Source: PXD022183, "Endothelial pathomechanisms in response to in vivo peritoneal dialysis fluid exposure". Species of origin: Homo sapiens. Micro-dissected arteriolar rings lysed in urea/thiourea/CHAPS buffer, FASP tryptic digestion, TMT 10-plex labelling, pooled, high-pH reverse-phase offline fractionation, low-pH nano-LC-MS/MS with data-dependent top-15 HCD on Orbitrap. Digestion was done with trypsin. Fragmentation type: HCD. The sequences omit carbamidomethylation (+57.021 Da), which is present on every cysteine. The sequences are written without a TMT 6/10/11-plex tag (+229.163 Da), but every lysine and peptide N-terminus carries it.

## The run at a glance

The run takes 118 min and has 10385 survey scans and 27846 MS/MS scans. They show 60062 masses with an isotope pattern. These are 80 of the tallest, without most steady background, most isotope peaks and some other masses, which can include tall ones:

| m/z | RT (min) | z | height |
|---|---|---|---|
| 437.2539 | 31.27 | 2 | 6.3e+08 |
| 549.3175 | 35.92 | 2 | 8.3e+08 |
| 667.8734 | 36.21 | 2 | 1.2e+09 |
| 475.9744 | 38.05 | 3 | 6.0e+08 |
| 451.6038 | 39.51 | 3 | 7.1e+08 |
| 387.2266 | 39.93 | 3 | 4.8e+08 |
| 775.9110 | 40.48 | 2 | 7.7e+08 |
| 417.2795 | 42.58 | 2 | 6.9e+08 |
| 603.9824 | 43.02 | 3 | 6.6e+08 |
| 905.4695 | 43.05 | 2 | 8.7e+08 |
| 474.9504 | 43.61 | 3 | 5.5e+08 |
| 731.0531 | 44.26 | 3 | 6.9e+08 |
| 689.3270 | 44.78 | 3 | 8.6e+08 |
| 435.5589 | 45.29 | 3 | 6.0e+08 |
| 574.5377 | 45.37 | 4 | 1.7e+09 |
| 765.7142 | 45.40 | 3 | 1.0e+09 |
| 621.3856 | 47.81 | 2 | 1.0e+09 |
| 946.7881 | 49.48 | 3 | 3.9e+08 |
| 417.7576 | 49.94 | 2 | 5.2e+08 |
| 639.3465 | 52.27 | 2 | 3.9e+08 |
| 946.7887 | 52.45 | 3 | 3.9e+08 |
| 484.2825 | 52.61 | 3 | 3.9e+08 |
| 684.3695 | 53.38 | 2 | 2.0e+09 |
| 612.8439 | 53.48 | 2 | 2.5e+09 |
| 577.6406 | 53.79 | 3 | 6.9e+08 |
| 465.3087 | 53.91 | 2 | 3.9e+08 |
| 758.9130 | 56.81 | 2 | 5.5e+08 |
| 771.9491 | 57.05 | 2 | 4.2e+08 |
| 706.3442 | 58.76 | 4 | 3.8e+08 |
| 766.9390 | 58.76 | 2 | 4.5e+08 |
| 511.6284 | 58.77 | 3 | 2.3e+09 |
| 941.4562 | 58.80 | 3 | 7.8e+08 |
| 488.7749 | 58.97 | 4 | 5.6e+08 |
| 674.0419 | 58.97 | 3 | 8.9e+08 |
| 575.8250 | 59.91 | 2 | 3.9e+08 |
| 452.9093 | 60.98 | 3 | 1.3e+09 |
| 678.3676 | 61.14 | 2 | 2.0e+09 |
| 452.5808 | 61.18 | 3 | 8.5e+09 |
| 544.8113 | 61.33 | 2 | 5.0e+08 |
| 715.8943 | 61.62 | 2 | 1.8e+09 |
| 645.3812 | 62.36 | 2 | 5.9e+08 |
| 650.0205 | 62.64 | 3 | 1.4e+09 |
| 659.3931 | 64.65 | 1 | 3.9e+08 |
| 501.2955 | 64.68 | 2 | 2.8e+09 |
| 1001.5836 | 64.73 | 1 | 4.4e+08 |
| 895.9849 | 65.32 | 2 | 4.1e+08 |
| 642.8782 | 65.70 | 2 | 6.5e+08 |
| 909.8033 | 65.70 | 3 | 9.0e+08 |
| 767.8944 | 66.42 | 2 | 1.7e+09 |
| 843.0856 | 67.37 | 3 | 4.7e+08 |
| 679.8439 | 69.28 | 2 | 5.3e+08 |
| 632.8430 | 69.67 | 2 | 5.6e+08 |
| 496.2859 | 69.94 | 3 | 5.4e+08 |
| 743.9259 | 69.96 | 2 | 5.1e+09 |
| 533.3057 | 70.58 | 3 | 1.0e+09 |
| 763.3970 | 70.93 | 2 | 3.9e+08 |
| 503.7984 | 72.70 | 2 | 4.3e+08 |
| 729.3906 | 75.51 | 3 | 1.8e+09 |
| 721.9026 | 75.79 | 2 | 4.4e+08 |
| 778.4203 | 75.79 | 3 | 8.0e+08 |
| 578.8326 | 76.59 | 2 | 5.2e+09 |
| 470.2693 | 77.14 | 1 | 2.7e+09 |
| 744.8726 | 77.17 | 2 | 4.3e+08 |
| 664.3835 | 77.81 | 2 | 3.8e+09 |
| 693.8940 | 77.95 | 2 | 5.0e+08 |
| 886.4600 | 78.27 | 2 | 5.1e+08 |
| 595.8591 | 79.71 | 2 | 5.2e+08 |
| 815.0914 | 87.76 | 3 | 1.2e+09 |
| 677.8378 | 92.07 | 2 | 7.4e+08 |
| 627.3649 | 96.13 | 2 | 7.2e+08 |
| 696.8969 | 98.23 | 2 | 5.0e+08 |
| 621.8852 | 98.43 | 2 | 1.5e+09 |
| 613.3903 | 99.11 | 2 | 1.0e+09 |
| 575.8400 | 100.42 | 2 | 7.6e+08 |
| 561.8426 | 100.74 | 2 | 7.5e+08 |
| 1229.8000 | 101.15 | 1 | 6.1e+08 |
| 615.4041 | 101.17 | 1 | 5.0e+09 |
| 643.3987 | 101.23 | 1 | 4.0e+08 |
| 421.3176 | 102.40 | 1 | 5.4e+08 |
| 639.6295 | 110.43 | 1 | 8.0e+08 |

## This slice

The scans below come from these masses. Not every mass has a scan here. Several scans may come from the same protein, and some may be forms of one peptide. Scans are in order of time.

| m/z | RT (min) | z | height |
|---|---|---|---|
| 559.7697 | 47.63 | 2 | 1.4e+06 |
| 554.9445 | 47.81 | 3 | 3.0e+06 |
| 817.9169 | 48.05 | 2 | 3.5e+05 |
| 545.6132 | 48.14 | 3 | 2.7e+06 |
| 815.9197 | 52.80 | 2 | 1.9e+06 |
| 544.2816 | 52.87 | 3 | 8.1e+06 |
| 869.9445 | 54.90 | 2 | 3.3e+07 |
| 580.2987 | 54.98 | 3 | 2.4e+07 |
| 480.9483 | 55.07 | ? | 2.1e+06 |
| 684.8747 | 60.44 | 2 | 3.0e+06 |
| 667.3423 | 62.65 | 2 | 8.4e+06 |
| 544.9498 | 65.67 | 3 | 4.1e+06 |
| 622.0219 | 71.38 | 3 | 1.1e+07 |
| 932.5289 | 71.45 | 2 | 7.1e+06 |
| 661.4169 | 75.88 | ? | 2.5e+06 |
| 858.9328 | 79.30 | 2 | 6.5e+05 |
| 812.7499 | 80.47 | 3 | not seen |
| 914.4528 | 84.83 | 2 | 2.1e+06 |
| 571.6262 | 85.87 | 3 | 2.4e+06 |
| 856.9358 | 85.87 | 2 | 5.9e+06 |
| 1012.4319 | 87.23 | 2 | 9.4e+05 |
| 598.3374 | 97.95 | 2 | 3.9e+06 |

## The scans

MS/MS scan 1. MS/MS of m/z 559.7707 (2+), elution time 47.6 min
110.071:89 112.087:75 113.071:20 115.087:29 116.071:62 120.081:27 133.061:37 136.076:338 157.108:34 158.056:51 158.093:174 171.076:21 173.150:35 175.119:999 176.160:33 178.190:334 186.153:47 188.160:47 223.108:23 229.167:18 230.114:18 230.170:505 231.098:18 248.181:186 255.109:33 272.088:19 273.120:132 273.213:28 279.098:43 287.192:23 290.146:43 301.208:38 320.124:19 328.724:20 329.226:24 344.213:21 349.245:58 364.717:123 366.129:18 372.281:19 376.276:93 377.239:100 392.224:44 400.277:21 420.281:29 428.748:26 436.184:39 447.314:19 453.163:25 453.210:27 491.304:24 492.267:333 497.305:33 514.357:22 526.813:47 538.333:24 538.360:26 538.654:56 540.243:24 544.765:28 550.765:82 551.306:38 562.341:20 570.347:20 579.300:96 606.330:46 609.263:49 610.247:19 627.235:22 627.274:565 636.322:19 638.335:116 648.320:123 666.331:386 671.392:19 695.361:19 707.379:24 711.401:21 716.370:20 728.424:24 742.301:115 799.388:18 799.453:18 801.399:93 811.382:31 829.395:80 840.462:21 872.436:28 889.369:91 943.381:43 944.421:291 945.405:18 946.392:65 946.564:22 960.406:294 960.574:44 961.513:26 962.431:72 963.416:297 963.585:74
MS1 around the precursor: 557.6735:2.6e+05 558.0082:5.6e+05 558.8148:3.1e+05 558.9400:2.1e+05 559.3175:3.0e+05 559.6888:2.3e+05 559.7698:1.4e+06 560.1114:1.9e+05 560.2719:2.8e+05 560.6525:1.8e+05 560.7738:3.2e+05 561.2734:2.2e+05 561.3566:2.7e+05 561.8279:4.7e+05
Assignment: FDSSYDR 0.99
Peak annotations:
m/z 175.119: y_1 +R
m/z 290.146: y_2 +D
m/z 453.210: y_3 +Y
m/z 540.243: y_4 +S
m/z 627.274: y_5 +S
m/z 742.301: y_6 +D
m/z 377.239: b_1 +F
m/z 492.267: b_2 +D
m/z 579.300: b_3 +S
m/z 666.331: b_4 +S
m/z 829.395: b_5 +Y
m/z 944.421: b_6 +D
m/z 157.108: y_1-H2O
m/z 158.093: y_1-NH3
m/z 273.120: y_2-NH3
m/z 436.184: y_3-NH3
m/z 609.263: y_5-H2O
m/z 610.247: y_5-NH3
m/z 648.320: b_4-H2O
m/z 811.382: b_5-H2O
m/z 349.245: a_1
m/z 551.306: a_3
m/z 638.335: a_4
m/z 801.399: a_5
m/z 550.765: prec-H2O^2+
m/z 279.098: int(YD)
m/z 366.129: int(SYD)
m/z 453.163: int(DSSY)
m/z 112.087: Imm-R-NH3
m/z 120.081: Imm-F
m/z 136.076: Imm-Y
m/z 230.170: intact tag

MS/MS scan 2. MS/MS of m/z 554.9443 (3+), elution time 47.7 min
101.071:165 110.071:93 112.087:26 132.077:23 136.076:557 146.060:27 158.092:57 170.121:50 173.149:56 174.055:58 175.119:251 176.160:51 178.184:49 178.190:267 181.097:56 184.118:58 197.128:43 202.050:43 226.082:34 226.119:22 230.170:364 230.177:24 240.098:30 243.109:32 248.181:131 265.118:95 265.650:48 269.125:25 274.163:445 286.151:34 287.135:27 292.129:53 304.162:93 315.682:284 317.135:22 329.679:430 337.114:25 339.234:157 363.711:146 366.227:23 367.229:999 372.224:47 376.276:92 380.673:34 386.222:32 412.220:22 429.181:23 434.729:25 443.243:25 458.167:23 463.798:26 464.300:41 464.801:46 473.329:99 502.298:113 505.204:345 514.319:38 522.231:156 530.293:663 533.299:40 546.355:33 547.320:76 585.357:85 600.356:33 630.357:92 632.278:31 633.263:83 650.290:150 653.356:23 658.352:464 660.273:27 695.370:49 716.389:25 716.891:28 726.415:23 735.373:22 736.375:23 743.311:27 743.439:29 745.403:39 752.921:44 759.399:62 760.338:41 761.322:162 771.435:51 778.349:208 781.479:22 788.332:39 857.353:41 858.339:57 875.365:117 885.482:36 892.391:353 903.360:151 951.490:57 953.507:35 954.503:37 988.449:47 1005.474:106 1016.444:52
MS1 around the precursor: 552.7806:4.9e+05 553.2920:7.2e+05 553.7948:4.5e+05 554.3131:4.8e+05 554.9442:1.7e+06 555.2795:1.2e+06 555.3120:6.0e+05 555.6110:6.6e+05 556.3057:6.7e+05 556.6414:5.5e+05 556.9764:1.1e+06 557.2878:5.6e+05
Assignment: HYQINQQW(diox)ER 0.90
Peak annotations:
m/z 175.119: y_1 +R
m/z 304.162: y_2 +E
m/z 522.231: y_3 +W(diox)
m/z 650.290: y_4 +Q
m/z 778.349: y_5 +Q
m/z 892.391: y_6 +N
m/z 1005.474: y_7 +I
m/z 367.229: b_1 +H
m/z 184.118: b_1^2+
m/z 530.293: b_2 +Y
m/z 265.650: b_2^2+
m/z 658.352: b_3 +Q
m/z 329.679: b_3^2+
m/z 771.435: b_4 +I
m/z 386.222: b_4^2+
m/z 885.482: b_5 +N
m/z 443.243: b_5^2+
m/z 158.092: y_1-NH3
m/z 286.151: y_2-H2O
m/z 287.135: y_2-NH3
m/z 505.204: y_3-NH3
m/z 632.278: y_4-H2O
m/z 633.263: y_4-NH3
m/z 317.135: y_4-NH3^2+
m/z 760.338: y_5-H2O
m/z 761.322: y_5-NH3
m/z 380.673: y_5-H2O^2+
m/z 875.365: y_6-NH3
m/z 988.449: y_7-NH3
m/z 434.729: b_5-NH3^2+
m/z 339.234: a_1
m/z 502.298: a_2
m/z 630.357: a_3
m/z 743.439: a_4
m/z 243.109: int(NQ)
m/z 292.129: int(YQ)
m/z 101.071: Imm-Q
m/z 110.071: Imm-H
m/z 112.087: Imm-R-NH3
m/z 136.076: Imm-Y
m/z 230.170: intact tag

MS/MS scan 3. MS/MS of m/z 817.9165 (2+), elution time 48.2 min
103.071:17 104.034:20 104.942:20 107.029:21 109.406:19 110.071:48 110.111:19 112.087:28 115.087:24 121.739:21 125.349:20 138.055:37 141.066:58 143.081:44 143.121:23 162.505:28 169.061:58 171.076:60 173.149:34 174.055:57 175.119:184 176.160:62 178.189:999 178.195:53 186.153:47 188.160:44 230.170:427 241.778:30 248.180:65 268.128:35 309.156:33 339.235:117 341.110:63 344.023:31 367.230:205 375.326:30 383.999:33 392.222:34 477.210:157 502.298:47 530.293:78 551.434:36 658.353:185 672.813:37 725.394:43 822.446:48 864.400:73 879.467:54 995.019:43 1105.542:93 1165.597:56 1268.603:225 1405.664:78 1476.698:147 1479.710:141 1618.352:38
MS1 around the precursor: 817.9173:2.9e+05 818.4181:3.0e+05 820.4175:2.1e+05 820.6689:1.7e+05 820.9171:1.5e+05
Relative to scan 2, the neutral mass is about 27.99 Da lighter. Shared peaks include that scan's b_1, b_2, b_3 and y_1. Shifted by that mass: scan 2's y_6 to 864.400.
Assignment: HYQINQQW(kyn)ER 0.85
Peak annotations:
m/z 175.119: y_1 +R
m/z 864.400: y_6
m/z 1105.542: y_8 +QI
m/z 1268.603: y_9 +Y
m/z 367.230: b_1 +H
m/z 530.293: b_2 +Y
m/z 658.353: b_3 +Q
m/z 477.210: y_3-NH3
m/z 339.235: a_1
m/z 502.298: a_2
m/z 110.071: Imm-H
m/z 112.087: Imm-R-NH3
m/z 230.170: intact tag

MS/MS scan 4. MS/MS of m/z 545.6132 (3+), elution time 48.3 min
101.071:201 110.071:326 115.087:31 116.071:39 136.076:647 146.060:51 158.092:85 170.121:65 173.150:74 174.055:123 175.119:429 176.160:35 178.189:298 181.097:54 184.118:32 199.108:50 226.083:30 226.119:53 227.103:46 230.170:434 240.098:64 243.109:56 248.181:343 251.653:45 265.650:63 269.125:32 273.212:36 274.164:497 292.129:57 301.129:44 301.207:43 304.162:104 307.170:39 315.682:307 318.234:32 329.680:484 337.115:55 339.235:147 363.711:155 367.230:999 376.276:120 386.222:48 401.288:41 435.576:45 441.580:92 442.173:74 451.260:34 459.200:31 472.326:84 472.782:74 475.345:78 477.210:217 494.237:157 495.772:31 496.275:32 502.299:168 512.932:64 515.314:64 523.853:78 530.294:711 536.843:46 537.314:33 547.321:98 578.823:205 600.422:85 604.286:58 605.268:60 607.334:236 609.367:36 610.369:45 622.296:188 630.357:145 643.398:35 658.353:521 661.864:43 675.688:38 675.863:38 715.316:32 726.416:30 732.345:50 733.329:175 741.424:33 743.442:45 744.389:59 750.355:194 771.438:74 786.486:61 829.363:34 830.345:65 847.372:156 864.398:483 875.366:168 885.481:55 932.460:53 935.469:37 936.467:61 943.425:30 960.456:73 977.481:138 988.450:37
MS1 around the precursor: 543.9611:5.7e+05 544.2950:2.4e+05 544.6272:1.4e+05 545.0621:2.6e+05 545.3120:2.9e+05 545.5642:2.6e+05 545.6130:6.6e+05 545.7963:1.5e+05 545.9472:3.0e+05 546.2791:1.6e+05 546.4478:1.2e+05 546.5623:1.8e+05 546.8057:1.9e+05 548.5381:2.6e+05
Same neutral mass as scan 3, at another charge and at about the same time. Shared peaks include that scan's b_1, b_2, b_3, y_1 and y_6.
Assignment: HYQINQQW(kyn)ER 0.90
Peak annotations:
m/z 175.119: y_1 +R
m/z 304.162: y_2 +E
m/z 494.237: y_3 +W(kyn)
m/z 622.296: y_4 +Q
m/z 750.355: y_5 +Q
m/z 864.398: y_6 +N
m/z 977.481: y_7 +I
m/z 367.230: b_1 +H
m/z 184.118: b_1^2+
m/z 530.294: b_2 +Y
m/z 265.650: b_2^2+
m/z 658.353: b_3 +Q
m/z 329.680: b_3^2+
m/z 771.438: b_4 +I
m/z 386.222: b_4^2+
m/z 885.481: b_5 +N
m/z 158.092: y_1-NH3
m/z 477.210: y_3-NH3
m/z 604.286: y_4-H2O
m/z 605.268: y_4-NH3
m/z 732.345: y_5-H2O
m/z 733.329: y_5-NH3
m/z 847.372: y_6-NH3
m/z 960.456: y_7-NH3
m/z 339.235: a_1
m/z 502.299: a_2
m/z 630.357: a_3
m/z 743.442: a_4
m/z 243.109: int(NQ)
m/z 292.129: int(YQ)
m/z 101.071: Imm-Q
m/z 110.071: Imm-H
m/z 136.076: Imm-Y
m/z 230.170: intact tag

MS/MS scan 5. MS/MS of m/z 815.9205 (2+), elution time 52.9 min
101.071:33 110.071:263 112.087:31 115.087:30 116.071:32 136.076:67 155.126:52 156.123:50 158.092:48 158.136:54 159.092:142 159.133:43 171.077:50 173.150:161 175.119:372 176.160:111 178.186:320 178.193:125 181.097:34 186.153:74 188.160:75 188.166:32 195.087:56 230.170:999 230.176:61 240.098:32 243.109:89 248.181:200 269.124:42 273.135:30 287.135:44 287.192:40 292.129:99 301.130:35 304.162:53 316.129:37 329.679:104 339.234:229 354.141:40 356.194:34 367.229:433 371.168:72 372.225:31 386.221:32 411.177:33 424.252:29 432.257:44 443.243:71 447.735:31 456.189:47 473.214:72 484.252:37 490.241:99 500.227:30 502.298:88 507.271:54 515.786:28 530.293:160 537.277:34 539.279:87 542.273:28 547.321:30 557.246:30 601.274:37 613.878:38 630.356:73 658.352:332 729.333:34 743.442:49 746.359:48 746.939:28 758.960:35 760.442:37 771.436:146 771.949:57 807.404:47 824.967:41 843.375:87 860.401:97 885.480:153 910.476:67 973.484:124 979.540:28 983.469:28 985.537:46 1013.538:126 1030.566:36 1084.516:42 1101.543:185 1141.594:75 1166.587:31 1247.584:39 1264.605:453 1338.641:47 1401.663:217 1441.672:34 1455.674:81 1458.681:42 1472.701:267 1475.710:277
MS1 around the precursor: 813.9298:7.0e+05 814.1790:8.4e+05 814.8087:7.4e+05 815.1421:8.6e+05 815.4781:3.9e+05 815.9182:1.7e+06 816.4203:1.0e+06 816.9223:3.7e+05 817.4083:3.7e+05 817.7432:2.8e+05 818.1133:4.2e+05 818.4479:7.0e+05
Compared with scan 4, the neutral mass is about 3.99 Da lighter. Shared peaks include that scan's b_1, b_2, b_3, b_4, b_5, y_1 and y_2. Moved by the same mass: scan 4's y_3 to 490.241, y_5 to 746.359, y_6 to 860.401, y_7 to 973.484.
Assignment: HYQINQQWER 0.99
Peak annotations:
m/z 175.119: y_1 +R
m/z 304.162: y_2 +E
m/z 490.241: y_3 +W
m/z 746.359: y_5 +QQ
m/z 860.401: y_6 +N
m/z 973.484: y_7 +I
m/z 1101.543: y_8 +Q
m/z 1264.605: y_9 +Y
m/z 367.229: b_1 +H
m/z 530.293: b_2 +Y
m/z 658.352: b_3 +Q
m/z 771.436: b_4 +I
m/z 885.480: b_5 +N
m/z 443.243: b_5^2+
m/z 1013.538: b_6 +Q
m/z 507.271: b_6^2+
m/z 1141.594: b_7 +Q
m/z 158.092: y_1-NH3
m/z 287.135: y_2-NH3
m/z 473.214: y_3-NH3
m/z 601.274: y_4-NH3
m/z 729.333: y_5-NH3
m/z 843.375: y_6-NH3
m/z 1084.516: y_8-NH3
m/z 542.273: y_8-H2O^2+
m/z 1247.584: y_9-NH3
m/z 339.234: a_1
m/z 502.298: a_2
m/z 630.356: a_3
m/z 743.442: a_4
m/z 985.537: a_6
m/z 807.404: prec-NH3^2+
m/z 243.109: int(NQ)
m/z 292.129: int(YQ)
m/z 316.129: int(WE)
m/z 356.194: int(QIN)
m/z 371.168: int(NQQ)
m/z 484.252: int(QINQ)
m/z 557.246: int(NQQW)
m/z 101.071: Imm-Q
m/z 110.071: Imm-H
m/z 112.087: Imm-R-NH3
m/z 136.076: Imm-Y
m/z 159.092: Imm-W
m/z 230.170: intact tag

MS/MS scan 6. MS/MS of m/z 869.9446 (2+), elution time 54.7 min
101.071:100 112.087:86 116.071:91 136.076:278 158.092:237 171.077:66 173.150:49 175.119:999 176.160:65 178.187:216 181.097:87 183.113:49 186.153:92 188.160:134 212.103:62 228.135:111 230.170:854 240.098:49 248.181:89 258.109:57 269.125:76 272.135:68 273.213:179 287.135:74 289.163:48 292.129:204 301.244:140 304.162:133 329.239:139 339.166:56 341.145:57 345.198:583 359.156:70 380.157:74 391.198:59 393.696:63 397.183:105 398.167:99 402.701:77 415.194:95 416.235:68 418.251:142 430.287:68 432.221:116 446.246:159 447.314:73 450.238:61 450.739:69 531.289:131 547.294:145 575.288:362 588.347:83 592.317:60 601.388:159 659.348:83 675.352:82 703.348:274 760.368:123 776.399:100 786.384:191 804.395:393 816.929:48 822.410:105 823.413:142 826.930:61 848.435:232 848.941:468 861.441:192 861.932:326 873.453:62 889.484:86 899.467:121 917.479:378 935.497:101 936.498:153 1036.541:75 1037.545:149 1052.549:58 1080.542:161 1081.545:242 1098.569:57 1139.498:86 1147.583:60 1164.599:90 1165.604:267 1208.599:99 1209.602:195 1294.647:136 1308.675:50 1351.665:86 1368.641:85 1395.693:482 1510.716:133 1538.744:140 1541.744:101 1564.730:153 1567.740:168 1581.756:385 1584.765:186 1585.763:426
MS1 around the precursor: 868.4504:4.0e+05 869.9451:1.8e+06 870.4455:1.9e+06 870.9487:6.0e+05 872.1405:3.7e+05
Assignment: DTEQTLYQVQER 0.99
Peak annotations:
m/z 175.119: y_1 +R
m/z 304.162: y_2 +E
m/z 432.221: y_3 +Q
m/z 531.289: y_4 +V
m/z 659.348: y_5 +Q
m/z 822.410: y_6 +Y
m/z 935.497: y_7 +L
m/z 1036.541: y_8 +T
m/z 1164.599: y_9 +Q
m/z 345.198: b_1 +D
m/z 446.246: b_2 +T
m/z 575.288: b_3 +E
m/z 703.348: b_4 +Q
m/z 804.395: b_5 +T
m/z 917.479: b_6 +L
m/z 1080.542: b_7 +Y
m/z 1208.599: b_8 +Q
m/z 158.092: y_1-NH3
m/z 287.135: y_2-NH3
m/z 415.194: y_3-NH3
m/z 402.701: y_6-H2O^2+
m/z 1147.583: y_9-NH3
m/z 786.384: b_5-H2O
m/z 899.467: b_6-H2O
m/z 418.251: a_2
m/z 547.294: a_3
m/z 675.352: a_4
m/z 776.399: a_5
m/z 889.484: a_6
m/z 1052.549: a_7
m/z 341.145: int(TEQ-H2O)
m/z 359.156: int(TEQ)
m/z 391.198: int(YQV)
m/z 101.071: Imm-Q
m/z 112.087: Imm-R-NH3
m/z 136.076: Imm-Y
m/z 230.170: intact tag

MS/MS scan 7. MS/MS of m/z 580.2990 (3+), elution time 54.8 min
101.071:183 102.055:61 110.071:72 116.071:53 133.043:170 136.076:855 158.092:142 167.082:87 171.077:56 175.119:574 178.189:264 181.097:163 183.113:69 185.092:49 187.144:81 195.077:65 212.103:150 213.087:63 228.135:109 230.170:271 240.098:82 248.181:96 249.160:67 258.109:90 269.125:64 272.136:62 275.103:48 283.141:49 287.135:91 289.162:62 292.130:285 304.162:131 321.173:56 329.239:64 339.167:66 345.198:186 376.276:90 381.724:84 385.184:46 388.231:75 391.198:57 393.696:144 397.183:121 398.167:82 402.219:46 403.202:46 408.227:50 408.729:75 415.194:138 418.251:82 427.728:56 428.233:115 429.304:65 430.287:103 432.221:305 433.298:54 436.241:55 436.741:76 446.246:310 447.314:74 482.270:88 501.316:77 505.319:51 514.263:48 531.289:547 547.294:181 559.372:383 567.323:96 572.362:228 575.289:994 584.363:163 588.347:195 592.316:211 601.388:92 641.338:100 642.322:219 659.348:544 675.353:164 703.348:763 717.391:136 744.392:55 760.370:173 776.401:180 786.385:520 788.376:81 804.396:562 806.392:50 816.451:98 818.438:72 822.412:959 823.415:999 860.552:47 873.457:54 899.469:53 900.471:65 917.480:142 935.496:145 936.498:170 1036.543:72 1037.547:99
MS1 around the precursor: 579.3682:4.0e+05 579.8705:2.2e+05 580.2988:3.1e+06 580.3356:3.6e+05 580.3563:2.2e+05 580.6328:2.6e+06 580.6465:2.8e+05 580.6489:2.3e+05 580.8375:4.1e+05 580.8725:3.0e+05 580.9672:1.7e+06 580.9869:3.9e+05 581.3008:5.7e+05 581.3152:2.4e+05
The same neutral mass as scan 6, at another charge and at about the same time. Shared peaks include that scan's y_1, y_2, y_3, y_4, y_5, y_6, y_7 and y_8.
Assignment: DTEQTLYQVQER 0.99
Peak annotations:
m/z 175.119: y_1 +R
m/z 304.162: y_2 +E
m/z 432.221: y_3 +Q
m/z 531.289: y_4 +V
m/z 659.348: y_5 +Q
m/z 822.412: y_6 +Y
m/z 935.496: y_7 +L
m/z 1036.543: y_8 +T
m/z 345.198: b_1 +D
m/z 446.246: b_2 +T
m/z 575.289: b_3 +E
m/z 703.348: b_4 +Q
m/z 804.396: b_5 +T
m/z 917.480: b_6 +L
m/z 158.092: y_1-NH3
m/z 287.135: y_2-NH3
m/z 415.194: y_3-NH3
m/z 514.263: y_4-NH3
m/z 641.338: y_5-H2O
m/z 642.322: y_5-NH3
m/z 321.173: y_5-H2O^2+
m/z 428.233: b_2-H2O
m/z 786.385: b_5-H2O
m/z 899.469: b_6-H2O
m/z 418.251: a_2
m/z 547.294: a_3
m/z 675.353: a_4
m/z 776.401: a_5
m/z 228.135: int(QV)
m/z 240.098: int(EQ-H2O)
m/z 258.109: int(EQ)
m/z 292.130: int(YQ)
m/z 391.198: int(YQV)
m/z 101.071: Imm-Q
m/z 102.055: Imm-E
m/z 136.076: Imm-Y
m/z 230.170: intact tag
m/z 823.415: y_6 isotope
m/z 936.498: y_7 isotope

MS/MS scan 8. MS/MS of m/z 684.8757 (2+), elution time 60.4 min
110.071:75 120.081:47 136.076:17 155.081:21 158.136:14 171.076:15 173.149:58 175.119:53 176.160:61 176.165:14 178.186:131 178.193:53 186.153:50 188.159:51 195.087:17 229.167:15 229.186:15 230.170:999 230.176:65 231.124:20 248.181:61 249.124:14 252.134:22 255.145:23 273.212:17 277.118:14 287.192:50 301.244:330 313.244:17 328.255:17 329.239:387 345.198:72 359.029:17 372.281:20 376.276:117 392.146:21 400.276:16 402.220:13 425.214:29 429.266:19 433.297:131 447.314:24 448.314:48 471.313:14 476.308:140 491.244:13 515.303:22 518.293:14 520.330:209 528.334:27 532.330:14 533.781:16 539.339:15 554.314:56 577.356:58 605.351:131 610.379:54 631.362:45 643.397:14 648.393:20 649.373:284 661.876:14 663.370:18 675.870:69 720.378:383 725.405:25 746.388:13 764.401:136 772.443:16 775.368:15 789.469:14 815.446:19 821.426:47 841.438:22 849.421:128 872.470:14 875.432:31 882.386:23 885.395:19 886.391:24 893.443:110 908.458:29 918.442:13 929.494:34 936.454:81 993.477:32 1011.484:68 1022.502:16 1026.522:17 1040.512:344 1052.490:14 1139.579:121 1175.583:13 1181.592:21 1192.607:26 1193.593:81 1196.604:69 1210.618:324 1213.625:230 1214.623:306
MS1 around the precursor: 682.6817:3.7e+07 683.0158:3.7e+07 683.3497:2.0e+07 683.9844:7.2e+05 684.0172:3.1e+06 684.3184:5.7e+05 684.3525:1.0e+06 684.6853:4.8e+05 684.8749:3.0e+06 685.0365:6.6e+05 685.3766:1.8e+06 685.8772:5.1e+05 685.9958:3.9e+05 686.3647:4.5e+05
Assignment: VFEDESGK 0.99
Peak annotations:
m/z 376.276: y_1 +K
m/z 433.297: y_2 +G
m/z 520.330: y_3 +S
m/z 649.373: y_4 +E
m/z 764.401: y_5 +D
m/z 893.443: y_6 +E
m/z 1040.512: y_7 +F
m/z 329.239: b_1 +V
m/z 476.308: b_2 +F
m/z 605.351: b_3 +E
m/z 720.378: b_4 +D
m/z 849.421: b_5 +E
m/z 936.454: b_6 +S
m/z 993.477: b_7 +G
m/z 631.362: y_4-H2O
m/z 746.388: y_5-H2O
m/z 875.432: y_6-H2O
m/z 1022.502: y_7-H2O
m/z 918.442: b_6-H2O
m/z 301.244: a_1
m/z 448.314: a_2
m/z 577.356: a_3
m/z 821.426: a_5
m/z 908.458: a_6
m/z 675.870: prec-H2O^2+
m/z 249.124: int(FE-CO)
m/z 277.118: int(FE)
m/z 392.146: int(FED)
m/z 120.081: Imm-F
m/z 230.170: intact tag

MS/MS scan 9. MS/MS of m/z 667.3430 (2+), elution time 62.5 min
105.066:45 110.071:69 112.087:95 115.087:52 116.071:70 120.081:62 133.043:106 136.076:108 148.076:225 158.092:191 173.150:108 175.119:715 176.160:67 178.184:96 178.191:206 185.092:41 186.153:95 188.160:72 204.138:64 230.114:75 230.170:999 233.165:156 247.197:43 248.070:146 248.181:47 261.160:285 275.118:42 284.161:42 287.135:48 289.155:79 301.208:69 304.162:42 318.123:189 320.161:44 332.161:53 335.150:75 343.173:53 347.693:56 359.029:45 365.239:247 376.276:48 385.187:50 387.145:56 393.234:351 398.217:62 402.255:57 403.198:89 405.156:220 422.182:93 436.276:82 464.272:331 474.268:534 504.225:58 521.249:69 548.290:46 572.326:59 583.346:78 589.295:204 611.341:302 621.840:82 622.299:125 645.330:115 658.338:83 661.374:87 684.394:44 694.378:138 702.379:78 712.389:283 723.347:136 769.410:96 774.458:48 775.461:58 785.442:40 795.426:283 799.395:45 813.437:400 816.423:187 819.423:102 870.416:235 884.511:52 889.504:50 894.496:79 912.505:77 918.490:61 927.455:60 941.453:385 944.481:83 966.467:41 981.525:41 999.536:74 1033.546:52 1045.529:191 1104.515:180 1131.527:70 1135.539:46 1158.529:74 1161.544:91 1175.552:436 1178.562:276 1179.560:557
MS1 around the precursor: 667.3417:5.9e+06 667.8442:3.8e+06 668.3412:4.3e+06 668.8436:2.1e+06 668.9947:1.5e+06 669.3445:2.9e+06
Assignment: YAFTTVSCR 0.99
Peak annotations:
m/z 175.119: y_1 +R
m/z 335.150: y_2 +C
m/z 422.182: y_3 +S
m/z 521.249: y_4 +V
m/z 622.299: y_5 +T
m/z 723.347: y_6 +T
m/z 870.416: y_7 +F
m/z 941.453: y_8 +A
m/z 393.234: b_1 +Y
m/z 464.272: b_2 +A
m/z 611.341: b_3 +F
m/z 712.389: b_4 +T
m/z 813.437: b_5 +T
m/z 912.505: b_6 +V
m/z 999.536: b_7 +S
m/z 158.092: y_1-NH3
m/z 318.123: y_2-NH3
m/z 405.156: y_3-NH3
m/z 504.225: y_4-NH3
m/z 694.378: b_4-H2O
m/z 795.426: b_5-H2O
m/z 894.496: b_6-H2O
m/z 981.525: b_7-H2O
m/z 365.239: a_1
m/z 436.276: a_2
m/z 583.346: a_3
m/z 684.394: a_4
m/z 785.442: a_5
m/z 884.511: a_6
m/z 658.338: prec-H2O^2+
m/z 248.070: int(SC)
m/z 320.161: int(AFT)
m/z 112.087: Imm-R-NH3
m/z 120.081: Imm-F
m/z 133.043: Imm-C(cam)
m/z 136.076: Imm-Y
m/z 230.170: intact tag

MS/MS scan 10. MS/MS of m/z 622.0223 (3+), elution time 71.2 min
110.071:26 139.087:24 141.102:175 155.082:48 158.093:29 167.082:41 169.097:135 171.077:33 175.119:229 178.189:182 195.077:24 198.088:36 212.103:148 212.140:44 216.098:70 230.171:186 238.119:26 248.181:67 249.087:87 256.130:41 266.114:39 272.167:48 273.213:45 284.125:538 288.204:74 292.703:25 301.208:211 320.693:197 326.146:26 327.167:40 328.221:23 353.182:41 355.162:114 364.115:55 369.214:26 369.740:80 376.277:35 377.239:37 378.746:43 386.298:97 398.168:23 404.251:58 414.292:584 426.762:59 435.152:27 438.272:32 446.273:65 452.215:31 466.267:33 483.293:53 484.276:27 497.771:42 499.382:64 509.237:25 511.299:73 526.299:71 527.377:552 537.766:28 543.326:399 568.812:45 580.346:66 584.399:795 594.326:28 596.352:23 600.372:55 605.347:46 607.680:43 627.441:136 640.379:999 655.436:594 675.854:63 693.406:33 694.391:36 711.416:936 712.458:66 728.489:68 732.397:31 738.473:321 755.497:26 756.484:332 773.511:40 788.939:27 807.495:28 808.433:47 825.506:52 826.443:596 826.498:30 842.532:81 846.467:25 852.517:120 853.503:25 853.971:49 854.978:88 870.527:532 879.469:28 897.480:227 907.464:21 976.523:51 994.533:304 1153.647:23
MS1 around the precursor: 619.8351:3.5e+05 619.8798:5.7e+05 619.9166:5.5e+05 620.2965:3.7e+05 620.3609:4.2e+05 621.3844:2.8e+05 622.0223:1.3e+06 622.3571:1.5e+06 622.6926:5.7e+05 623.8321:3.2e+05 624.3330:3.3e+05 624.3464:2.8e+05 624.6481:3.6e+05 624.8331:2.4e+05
Assignment: ALIGATNPADAPPGTIR 0.99
Peak annotations:
m/z 175.119: y_1 +R
m/z 288.204: y_2 +I
m/z 446.273: y_4 +GT
m/z 543.326: y_5 +P
m/z 272.167: y_5^2+
m/z 640.379: y_6 +P
m/z 320.693: y_6^2+
m/z 711.416: y_7 +A
m/z 826.443: y_8 +D
m/z 897.480: y_9 +A
m/z 994.533: y_10 +P
m/z 497.771: y_10^2+
m/z 301.208: b_1 +A
m/z 414.292: b_2 +L
m/z 527.377: b_3 +I
m/z 584.399: b_4 +G
m/z 655.436: b_5 +A
m/z 756.484: b_6 +T
m/z 870.527: b_7 +N
m/z 1153.647: b_10 +PAD
m/z 158.093: y_1-NH3
m/z 526.299: y_5-NH3
m/z 693.406: y_7-H2O
m/z 694.391: y_7-NH3
m/z 808.433: y_8-H2O
m/z 879.469: y_9-H2O
m/z 976.523: y_10-H2O
m/z 738.473: b_6-H2O
m/z 852.517: b_7-H2O
m/z 853.503: b_7-NH3
m/z 273.213: a_1
m/z 386.298: a_2
m/z 499.382: a_3
m/z 627.441: a_5
m/z 728.489: a_6
m/z 842.532: a_7
m/z 141.102: int(PA-CO)
m/z 155.082: int(PG)
m/z 169.097: int(PA)
m/z 198.088: int(TN-H2O)
m/z 212.103: int(NP)
m/z 216.098: int(TN)
m/z 238.119: int(PGT-H2O)
m/z 256.130: int(PGT)
m/z 284.125: int(PAD)
m/z 353.182: int(PPGT)
m/z 355.162: int(PADA)
m/z 369.214: int(PGTI)
m/z 398.168: int(NPAD)
m/z 452.215: int(PADAP)
m/z 466.267: int(PPGTI)
m/z 230.171: intact tag

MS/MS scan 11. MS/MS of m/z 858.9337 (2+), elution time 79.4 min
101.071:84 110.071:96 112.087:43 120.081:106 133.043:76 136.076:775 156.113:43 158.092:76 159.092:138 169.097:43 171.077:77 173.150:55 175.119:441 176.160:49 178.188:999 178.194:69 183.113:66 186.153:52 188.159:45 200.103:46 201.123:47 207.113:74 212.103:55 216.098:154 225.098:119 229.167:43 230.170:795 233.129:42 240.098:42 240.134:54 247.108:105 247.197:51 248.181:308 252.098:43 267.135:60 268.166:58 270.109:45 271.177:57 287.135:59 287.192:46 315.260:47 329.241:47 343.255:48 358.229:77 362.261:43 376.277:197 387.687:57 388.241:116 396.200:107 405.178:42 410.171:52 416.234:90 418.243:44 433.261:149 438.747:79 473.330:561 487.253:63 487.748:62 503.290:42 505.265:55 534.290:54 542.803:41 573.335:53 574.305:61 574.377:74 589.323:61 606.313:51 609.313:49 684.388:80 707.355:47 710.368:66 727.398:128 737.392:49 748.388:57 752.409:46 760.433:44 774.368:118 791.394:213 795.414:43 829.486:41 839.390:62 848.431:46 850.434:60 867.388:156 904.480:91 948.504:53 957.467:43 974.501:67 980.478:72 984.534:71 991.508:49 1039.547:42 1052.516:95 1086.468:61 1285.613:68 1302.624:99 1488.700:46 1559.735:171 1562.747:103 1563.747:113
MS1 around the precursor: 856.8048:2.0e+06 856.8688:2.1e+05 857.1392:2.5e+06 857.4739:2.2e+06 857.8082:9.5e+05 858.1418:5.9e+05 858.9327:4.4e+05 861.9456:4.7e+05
Assignment: GEW(kyn)TCIAYSQLR 0.75
Peak annotations:
m/z 175.119: y_1 +R
m/z 503.290: y_4 +SQL
m/z 737.392: y_6 +AY
m/z 287.192: b_1 +G
m/z 416.234: b_2 +E
m/z 606.313: b_3 +W(kyn)
m/z 707.355: b_4 +T
m/z 867.388: b_5 +C
m/z 980.478: b_6 +I
m/z 158.092: y_1-NH3
m/z 271.177: y_2-NH3
m/z 388.241: a_2
m/z 839.390: a_5
m/z 101.071: Imm-Q
m/z 112.087: Imm-R-NH3
m/z 133.043: Imm-C(cam)
m/z 136.076: Imm-Y
m/z 159.092: Imm-W
m/z 230.170: intact tag

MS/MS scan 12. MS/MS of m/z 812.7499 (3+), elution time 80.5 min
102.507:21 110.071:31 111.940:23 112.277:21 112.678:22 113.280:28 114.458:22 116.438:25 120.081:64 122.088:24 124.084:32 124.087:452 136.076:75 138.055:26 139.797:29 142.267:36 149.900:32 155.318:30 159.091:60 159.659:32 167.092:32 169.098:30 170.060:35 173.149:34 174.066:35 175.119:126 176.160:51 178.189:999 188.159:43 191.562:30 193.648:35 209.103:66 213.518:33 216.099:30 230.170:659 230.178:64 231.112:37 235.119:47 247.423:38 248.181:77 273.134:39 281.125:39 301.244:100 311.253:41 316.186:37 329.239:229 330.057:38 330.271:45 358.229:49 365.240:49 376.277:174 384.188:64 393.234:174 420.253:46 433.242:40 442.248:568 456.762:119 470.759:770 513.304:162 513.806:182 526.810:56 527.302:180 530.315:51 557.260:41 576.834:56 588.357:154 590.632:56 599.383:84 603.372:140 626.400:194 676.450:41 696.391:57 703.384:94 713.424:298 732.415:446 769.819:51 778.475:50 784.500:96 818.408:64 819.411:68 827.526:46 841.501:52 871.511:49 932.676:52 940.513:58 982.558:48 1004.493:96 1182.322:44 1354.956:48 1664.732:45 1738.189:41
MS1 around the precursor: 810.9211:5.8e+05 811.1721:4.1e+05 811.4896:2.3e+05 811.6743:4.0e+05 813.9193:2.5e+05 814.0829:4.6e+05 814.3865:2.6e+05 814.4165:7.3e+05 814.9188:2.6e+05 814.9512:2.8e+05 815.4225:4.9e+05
Assignment: unknown

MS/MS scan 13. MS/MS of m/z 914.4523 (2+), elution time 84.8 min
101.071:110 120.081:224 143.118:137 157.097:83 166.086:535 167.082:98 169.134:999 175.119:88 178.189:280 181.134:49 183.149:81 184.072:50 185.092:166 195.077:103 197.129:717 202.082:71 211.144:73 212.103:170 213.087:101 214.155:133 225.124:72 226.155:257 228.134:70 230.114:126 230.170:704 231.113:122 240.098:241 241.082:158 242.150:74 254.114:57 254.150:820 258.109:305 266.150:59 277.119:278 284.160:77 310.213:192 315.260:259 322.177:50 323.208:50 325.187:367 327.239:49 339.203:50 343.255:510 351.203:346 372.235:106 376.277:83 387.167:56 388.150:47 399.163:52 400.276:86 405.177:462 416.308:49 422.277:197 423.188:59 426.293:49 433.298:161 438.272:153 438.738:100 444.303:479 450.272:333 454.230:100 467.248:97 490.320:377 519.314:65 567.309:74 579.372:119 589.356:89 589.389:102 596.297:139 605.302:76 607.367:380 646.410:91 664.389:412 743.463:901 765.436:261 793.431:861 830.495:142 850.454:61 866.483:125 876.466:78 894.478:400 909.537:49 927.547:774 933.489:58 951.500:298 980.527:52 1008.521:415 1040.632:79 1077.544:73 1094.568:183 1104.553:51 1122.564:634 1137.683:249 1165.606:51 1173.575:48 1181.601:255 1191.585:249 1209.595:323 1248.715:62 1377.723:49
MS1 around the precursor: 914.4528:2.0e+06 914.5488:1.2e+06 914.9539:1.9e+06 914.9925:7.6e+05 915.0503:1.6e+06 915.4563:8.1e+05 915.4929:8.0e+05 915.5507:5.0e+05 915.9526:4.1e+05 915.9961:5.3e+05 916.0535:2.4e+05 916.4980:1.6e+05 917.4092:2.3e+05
Assignment: ITYGETGGNSPVQEF 0.99
Peak annotations:
m/z 166.086: y_1 +F
m/z 423.188: y_3 +QE
m/z 343.255: b_1 +I
m/z 444.303: b_2 +T
m/z 607.367: b_3 +Y
m/z 664.389: b_4 +G
m/z 793.431: b_5 +E
m/z 894.478: b_6 +T
m/z 951.500: b_7 +G
m/z 1008.521: b_8 +G
m/z 1122.564: b_9 +N
m/z 1209.595: b_10 +S
m/z 277.119: y_2-H2O
m/z 405.177: y_3-H2O
m/z 426.293: b_2-H2O
m/z 589.356: b_3-H2O
m/z 876.466: b_6-H2O
m/z 933.489: b_7-H2O
m/z 1104.553: b_9-H2O
m/z 1191.585: b_10-H2O
m/z 315.260: a_1
m/z 416.308: a_2
m/z 579.372: a_3
m/z 765.436: a_5
m/z 866.483: a_6
m/z 980.527: a_8
m/z 1094.568: a_9
m/z 1181.601: a_10
m/z 266.150: int(SPV-H2O)
m/z 284.160: int(SPV)
m/z 325.187: int(PVQ)
m/z 454.230: int(PVQE)
m/z 101.071: Imm-Q
m/z 120.081: Imm-F
m/z 230.170: intact tag

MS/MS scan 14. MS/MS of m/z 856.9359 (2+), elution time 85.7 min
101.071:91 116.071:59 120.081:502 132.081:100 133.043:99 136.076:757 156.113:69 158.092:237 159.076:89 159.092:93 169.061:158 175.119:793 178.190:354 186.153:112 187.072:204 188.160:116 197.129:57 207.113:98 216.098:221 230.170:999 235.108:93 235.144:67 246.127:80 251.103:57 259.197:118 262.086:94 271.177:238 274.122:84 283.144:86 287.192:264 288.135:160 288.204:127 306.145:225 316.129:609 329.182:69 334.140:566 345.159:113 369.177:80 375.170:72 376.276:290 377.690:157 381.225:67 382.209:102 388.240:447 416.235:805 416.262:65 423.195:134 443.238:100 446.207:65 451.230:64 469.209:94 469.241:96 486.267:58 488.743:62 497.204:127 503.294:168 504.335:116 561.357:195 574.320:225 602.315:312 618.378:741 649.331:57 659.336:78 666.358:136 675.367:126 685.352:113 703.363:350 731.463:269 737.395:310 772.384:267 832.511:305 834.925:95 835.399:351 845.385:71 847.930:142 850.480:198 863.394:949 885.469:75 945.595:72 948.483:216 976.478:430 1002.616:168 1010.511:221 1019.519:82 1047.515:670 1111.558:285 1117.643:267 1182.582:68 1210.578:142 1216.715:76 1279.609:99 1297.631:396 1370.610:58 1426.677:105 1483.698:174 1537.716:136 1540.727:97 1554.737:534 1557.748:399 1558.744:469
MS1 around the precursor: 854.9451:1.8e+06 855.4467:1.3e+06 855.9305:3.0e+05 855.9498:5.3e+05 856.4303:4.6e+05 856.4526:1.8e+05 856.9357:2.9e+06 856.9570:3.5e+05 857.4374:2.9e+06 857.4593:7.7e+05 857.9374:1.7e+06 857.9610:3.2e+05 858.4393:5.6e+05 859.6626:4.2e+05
Assignment: GEWTCIAYSQLR 0.99
Peak annotations:
m/z 175.119: y_1 +R
m/z 288.204: y_2 +L
m/z 416.262: y_3 +Q
m/z 503.294: y_4 +S
m/z 666.358: y_5 +Y
m/z 737.395: y_6 +A
m/z 850.480: y_7 +I
m/z 1010.511: y_8 +C
m/z 1111.558: y_9 +T
m/z 1426.677: y_11 +EW
m/z 287.192: b_1 +G
m/z 416.235: b_2 +E
m/z 602.315: b_3 +W
m/z 703.363: b_4 +T
m/z 863.394: b_5 +C
m/z 976.478: b_6 +I
m/z 1047.515: b_7 +A
m/z 1210.578: b_8 +Y
m/z 158.092: y_1-NH3
m/z 271.177: y_2-NH3
m/z 486.267: y_4-NH3
m/z 685.352: b_4-H2O
m/z 845.385: b_5-H2O
m/z 1279.609: b_9-H2O
m/z 259.197: a_1
m/z 388.240: a_2
m/z 574.320: a_3
m/z 675.367: a_4
m/z 835.399: a_5
m/z 948.483: a_6
m/z 1019.519: a_7
m/z 1182.582: a_8
m/z 847.930: prec-H2O^2+
m/z 207.113: int(AY-CO)
m/z 216.098: int(SQ)
m/z 235.108: int(AY)
m/z 246.127: int(CI-CO)
m/z 251.103: int(YS)
m/z 262.086: int(TC)
m/z 274.122: int(CI)
m/z 288.135: int(WT)
m/z 316.129: int(EW)
m/z 329.182: int(SQL)
m/z 345.159: int(CIA)
m/z 375.170: int(TCI)
m/z 446.207: int(TCIA)
m/z 101.071: Imm-Q
m/z 133.043: Imm-C(cam)
m/z 136.076: Imm-Y
m/z 159.092: Imm-W
m/z 230.170: intact tag

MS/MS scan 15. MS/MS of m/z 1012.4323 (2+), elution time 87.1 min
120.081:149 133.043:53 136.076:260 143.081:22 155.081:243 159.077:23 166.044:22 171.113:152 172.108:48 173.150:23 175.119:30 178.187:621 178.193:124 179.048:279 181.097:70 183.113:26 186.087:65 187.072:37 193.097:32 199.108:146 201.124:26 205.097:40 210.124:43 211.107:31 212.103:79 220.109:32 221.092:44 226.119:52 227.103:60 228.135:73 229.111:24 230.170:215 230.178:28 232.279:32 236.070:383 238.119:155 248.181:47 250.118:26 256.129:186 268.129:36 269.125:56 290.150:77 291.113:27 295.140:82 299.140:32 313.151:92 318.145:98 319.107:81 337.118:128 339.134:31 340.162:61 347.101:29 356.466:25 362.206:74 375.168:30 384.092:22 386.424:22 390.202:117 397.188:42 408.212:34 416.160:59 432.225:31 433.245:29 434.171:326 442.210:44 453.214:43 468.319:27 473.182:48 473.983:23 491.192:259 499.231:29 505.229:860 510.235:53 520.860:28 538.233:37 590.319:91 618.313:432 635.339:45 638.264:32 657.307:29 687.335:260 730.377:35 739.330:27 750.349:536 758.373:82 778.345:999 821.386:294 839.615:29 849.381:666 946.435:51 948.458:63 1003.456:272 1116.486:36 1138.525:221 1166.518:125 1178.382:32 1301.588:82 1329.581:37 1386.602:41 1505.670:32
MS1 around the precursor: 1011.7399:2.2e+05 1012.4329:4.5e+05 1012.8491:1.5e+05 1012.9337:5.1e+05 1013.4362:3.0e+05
Assignment: CDLCAPGYYGFGPTGC 0.99
Peak annotations:
m/z 179.048: y_1 +C
m/z 236.070: y_2 +G
m/z 337.118: y_3 +T
m/z 434.171: y_4 +P
m/z 491.192: y_5 +G
m/z 638.264: y_6 +F
m/z 390.202: b_1 +C
m/z 505.229: b_2 +D
m/z 618.313: b_3 +L
m/z 778.345: b_4 +C
m/z 849.381: b_5 +A
m/z 946.435: b_6 +P
m/z 1003.456: b_7 +G
m/z 1166.518: b_8 +Y
m/z 1329.581: b_9 +Y
m/z 1386.602: b_10 +G
m/z 319.107: y_3-H2O
m/z 416.160: y_4-H2O
m/z 473.182: y_5-H2O
m/z 362.206: a_1
m/z 590.319: a_3
m/z 750.349: a_4
m/z 821.386: a_5
m/z 1138.525: a_8
m/z 1301.588: a_9
m/z 155.081: int(PG)
m/z 159.077: int(TG)
m/z 171.113: int(PT-CO)
m/z 181.097: int(PT-H2O)
m/z 193.097: int(GY-CO)
m/z 199.108: int(PT)
m/z 205.097: int(GF)
m/z 221.092: int(GY)
m/z 226.119: int(APG)
m/z 238.119: int(GPT-H2O)
m/z 256.129: int(GPT)
m/z 313.151: int(GPTG)
m/z 318.145: int(PGY)
m/z 442.210: int(LCAP)
m/z 538.233: int(PGYYG)
m/z 120.081: Imm-F
m/z 133.043: Imm-C(cam)
m/z 136.076: Imm-Y
m/z 230.170: intact tag

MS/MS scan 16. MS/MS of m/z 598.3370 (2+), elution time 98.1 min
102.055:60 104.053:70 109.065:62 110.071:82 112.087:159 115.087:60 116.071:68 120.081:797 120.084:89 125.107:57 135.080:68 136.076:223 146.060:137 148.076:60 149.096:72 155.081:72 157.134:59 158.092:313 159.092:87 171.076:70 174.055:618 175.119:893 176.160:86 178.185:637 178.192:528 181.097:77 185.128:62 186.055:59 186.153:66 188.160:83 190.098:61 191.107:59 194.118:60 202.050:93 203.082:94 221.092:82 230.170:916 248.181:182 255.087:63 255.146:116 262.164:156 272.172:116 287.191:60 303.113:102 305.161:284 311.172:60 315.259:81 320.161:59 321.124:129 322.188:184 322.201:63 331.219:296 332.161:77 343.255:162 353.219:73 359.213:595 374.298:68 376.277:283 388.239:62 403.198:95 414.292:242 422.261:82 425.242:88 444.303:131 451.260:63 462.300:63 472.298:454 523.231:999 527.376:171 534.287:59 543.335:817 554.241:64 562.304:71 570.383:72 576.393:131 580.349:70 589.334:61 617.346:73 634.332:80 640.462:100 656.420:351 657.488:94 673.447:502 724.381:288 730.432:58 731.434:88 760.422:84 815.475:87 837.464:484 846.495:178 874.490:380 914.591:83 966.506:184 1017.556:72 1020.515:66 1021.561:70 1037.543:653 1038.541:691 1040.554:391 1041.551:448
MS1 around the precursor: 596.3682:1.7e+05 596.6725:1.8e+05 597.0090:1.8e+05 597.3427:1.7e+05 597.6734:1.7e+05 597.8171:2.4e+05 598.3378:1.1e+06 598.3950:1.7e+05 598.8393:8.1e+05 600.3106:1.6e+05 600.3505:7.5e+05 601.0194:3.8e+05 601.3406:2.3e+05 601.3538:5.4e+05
Assignment: EIALW(diox)FR 0.90
Peak annotations:
m/z 175.119: y_1 +R
m/z 322.188: y_2 +F
m/z 724.381: y_5 +ALW(diox)
m/z 837.464: y_6 +I
m/z 359.213: b_1 +E
m/z 472.298: b_2 +I
m/z 543.335: b_3 +A
m/z 656.420: b_4 +L
m/z 874.490: b_5 +W(diox)
m/z 1021.561: b_6 +F
m/z 158.092: y_1-NH3
m/z 305.161: y_2-NH3
m/z 523.231: y_3-NH3
m/z 331.219: a_1
m/z 444.303: a_2
m/z 846.495: a_5
m/z 589.334: prec-H2O^2+
m/z 403.198: int(ALW(diox))
m/z 102.055: Imm-E
m/z 112.087: Imm-R-NH3
m/z 120.081: Imm-F
m/z 159.092: Imm-W
m/z 230.170: intact tag

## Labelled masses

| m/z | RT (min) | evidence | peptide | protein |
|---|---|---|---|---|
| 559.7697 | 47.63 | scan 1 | FDSSYDR | FKBP9 (or a close relative) |
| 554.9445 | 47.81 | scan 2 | HYQINQQW(diox)ER | FN1 |
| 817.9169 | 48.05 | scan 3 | HYQINQQW(kyn)ER | FN1 |
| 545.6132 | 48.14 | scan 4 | HYQINQQW(kyn)ER | FN1 |
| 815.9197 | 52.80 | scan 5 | HYQINQQWER | FN1 |
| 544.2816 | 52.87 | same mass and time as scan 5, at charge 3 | HYQINQQWER | FN1 |
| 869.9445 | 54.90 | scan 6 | DTEQTLYQVQER | LAMB2 |
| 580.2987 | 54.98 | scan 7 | DTEQTLYQVQER | LAMB2 |
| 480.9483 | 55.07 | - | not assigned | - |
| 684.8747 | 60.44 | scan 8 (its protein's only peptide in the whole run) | VFEDESGK | DTD1 (rests on one peptide) |
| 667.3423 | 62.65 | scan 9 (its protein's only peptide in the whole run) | YAFTTVSCR | ITIH5 (rests on one peptide) |
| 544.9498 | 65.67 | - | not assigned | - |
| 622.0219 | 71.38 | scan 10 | ALIGATNPADAPPGTIR | NME3 |
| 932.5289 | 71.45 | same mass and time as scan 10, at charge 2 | ALIGATNPADAPPGTIR | NME3 |
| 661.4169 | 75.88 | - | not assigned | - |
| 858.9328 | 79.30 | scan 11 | GEW(kyn)TCIAYSQLR (uncertain) | FN1, if the peptide is right |
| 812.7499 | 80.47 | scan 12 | not assigned | - |
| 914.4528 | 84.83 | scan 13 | ITYGETGGNSPVQEF | FN1 |
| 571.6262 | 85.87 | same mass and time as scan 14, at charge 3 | GEWTCIAYSQLR | FN1 |
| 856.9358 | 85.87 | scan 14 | GEWTCIAYSQLR | FN1 |
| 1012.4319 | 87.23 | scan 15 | CDLCAPGYYGFGPTGC | LAMB2 |
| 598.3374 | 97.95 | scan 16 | EIALW(diox)FR | NME3 |

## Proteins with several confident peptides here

- Scans 2, 3, 4, 5, 13 and 14: 3 peptides of Fibronectin (FN1, P02751). These scans cover residues 58-67, 504-515 and 1571-1585 of its 2477 residues. Scan 11 may belong here too.
- Scans 6, 7 and 15: 2 peptides of Laminin subunit beta-2 (LAMB2, P55268). These scans cover residues 813-828 and 1634-1645 of its 1798 residues.
- Scans 10 and 16: 2 peptides of Nucleoside diphosphate kinase 3 (NME3, Q13232). These scans cover residues 106-122 and 146-152 of its 169 residues.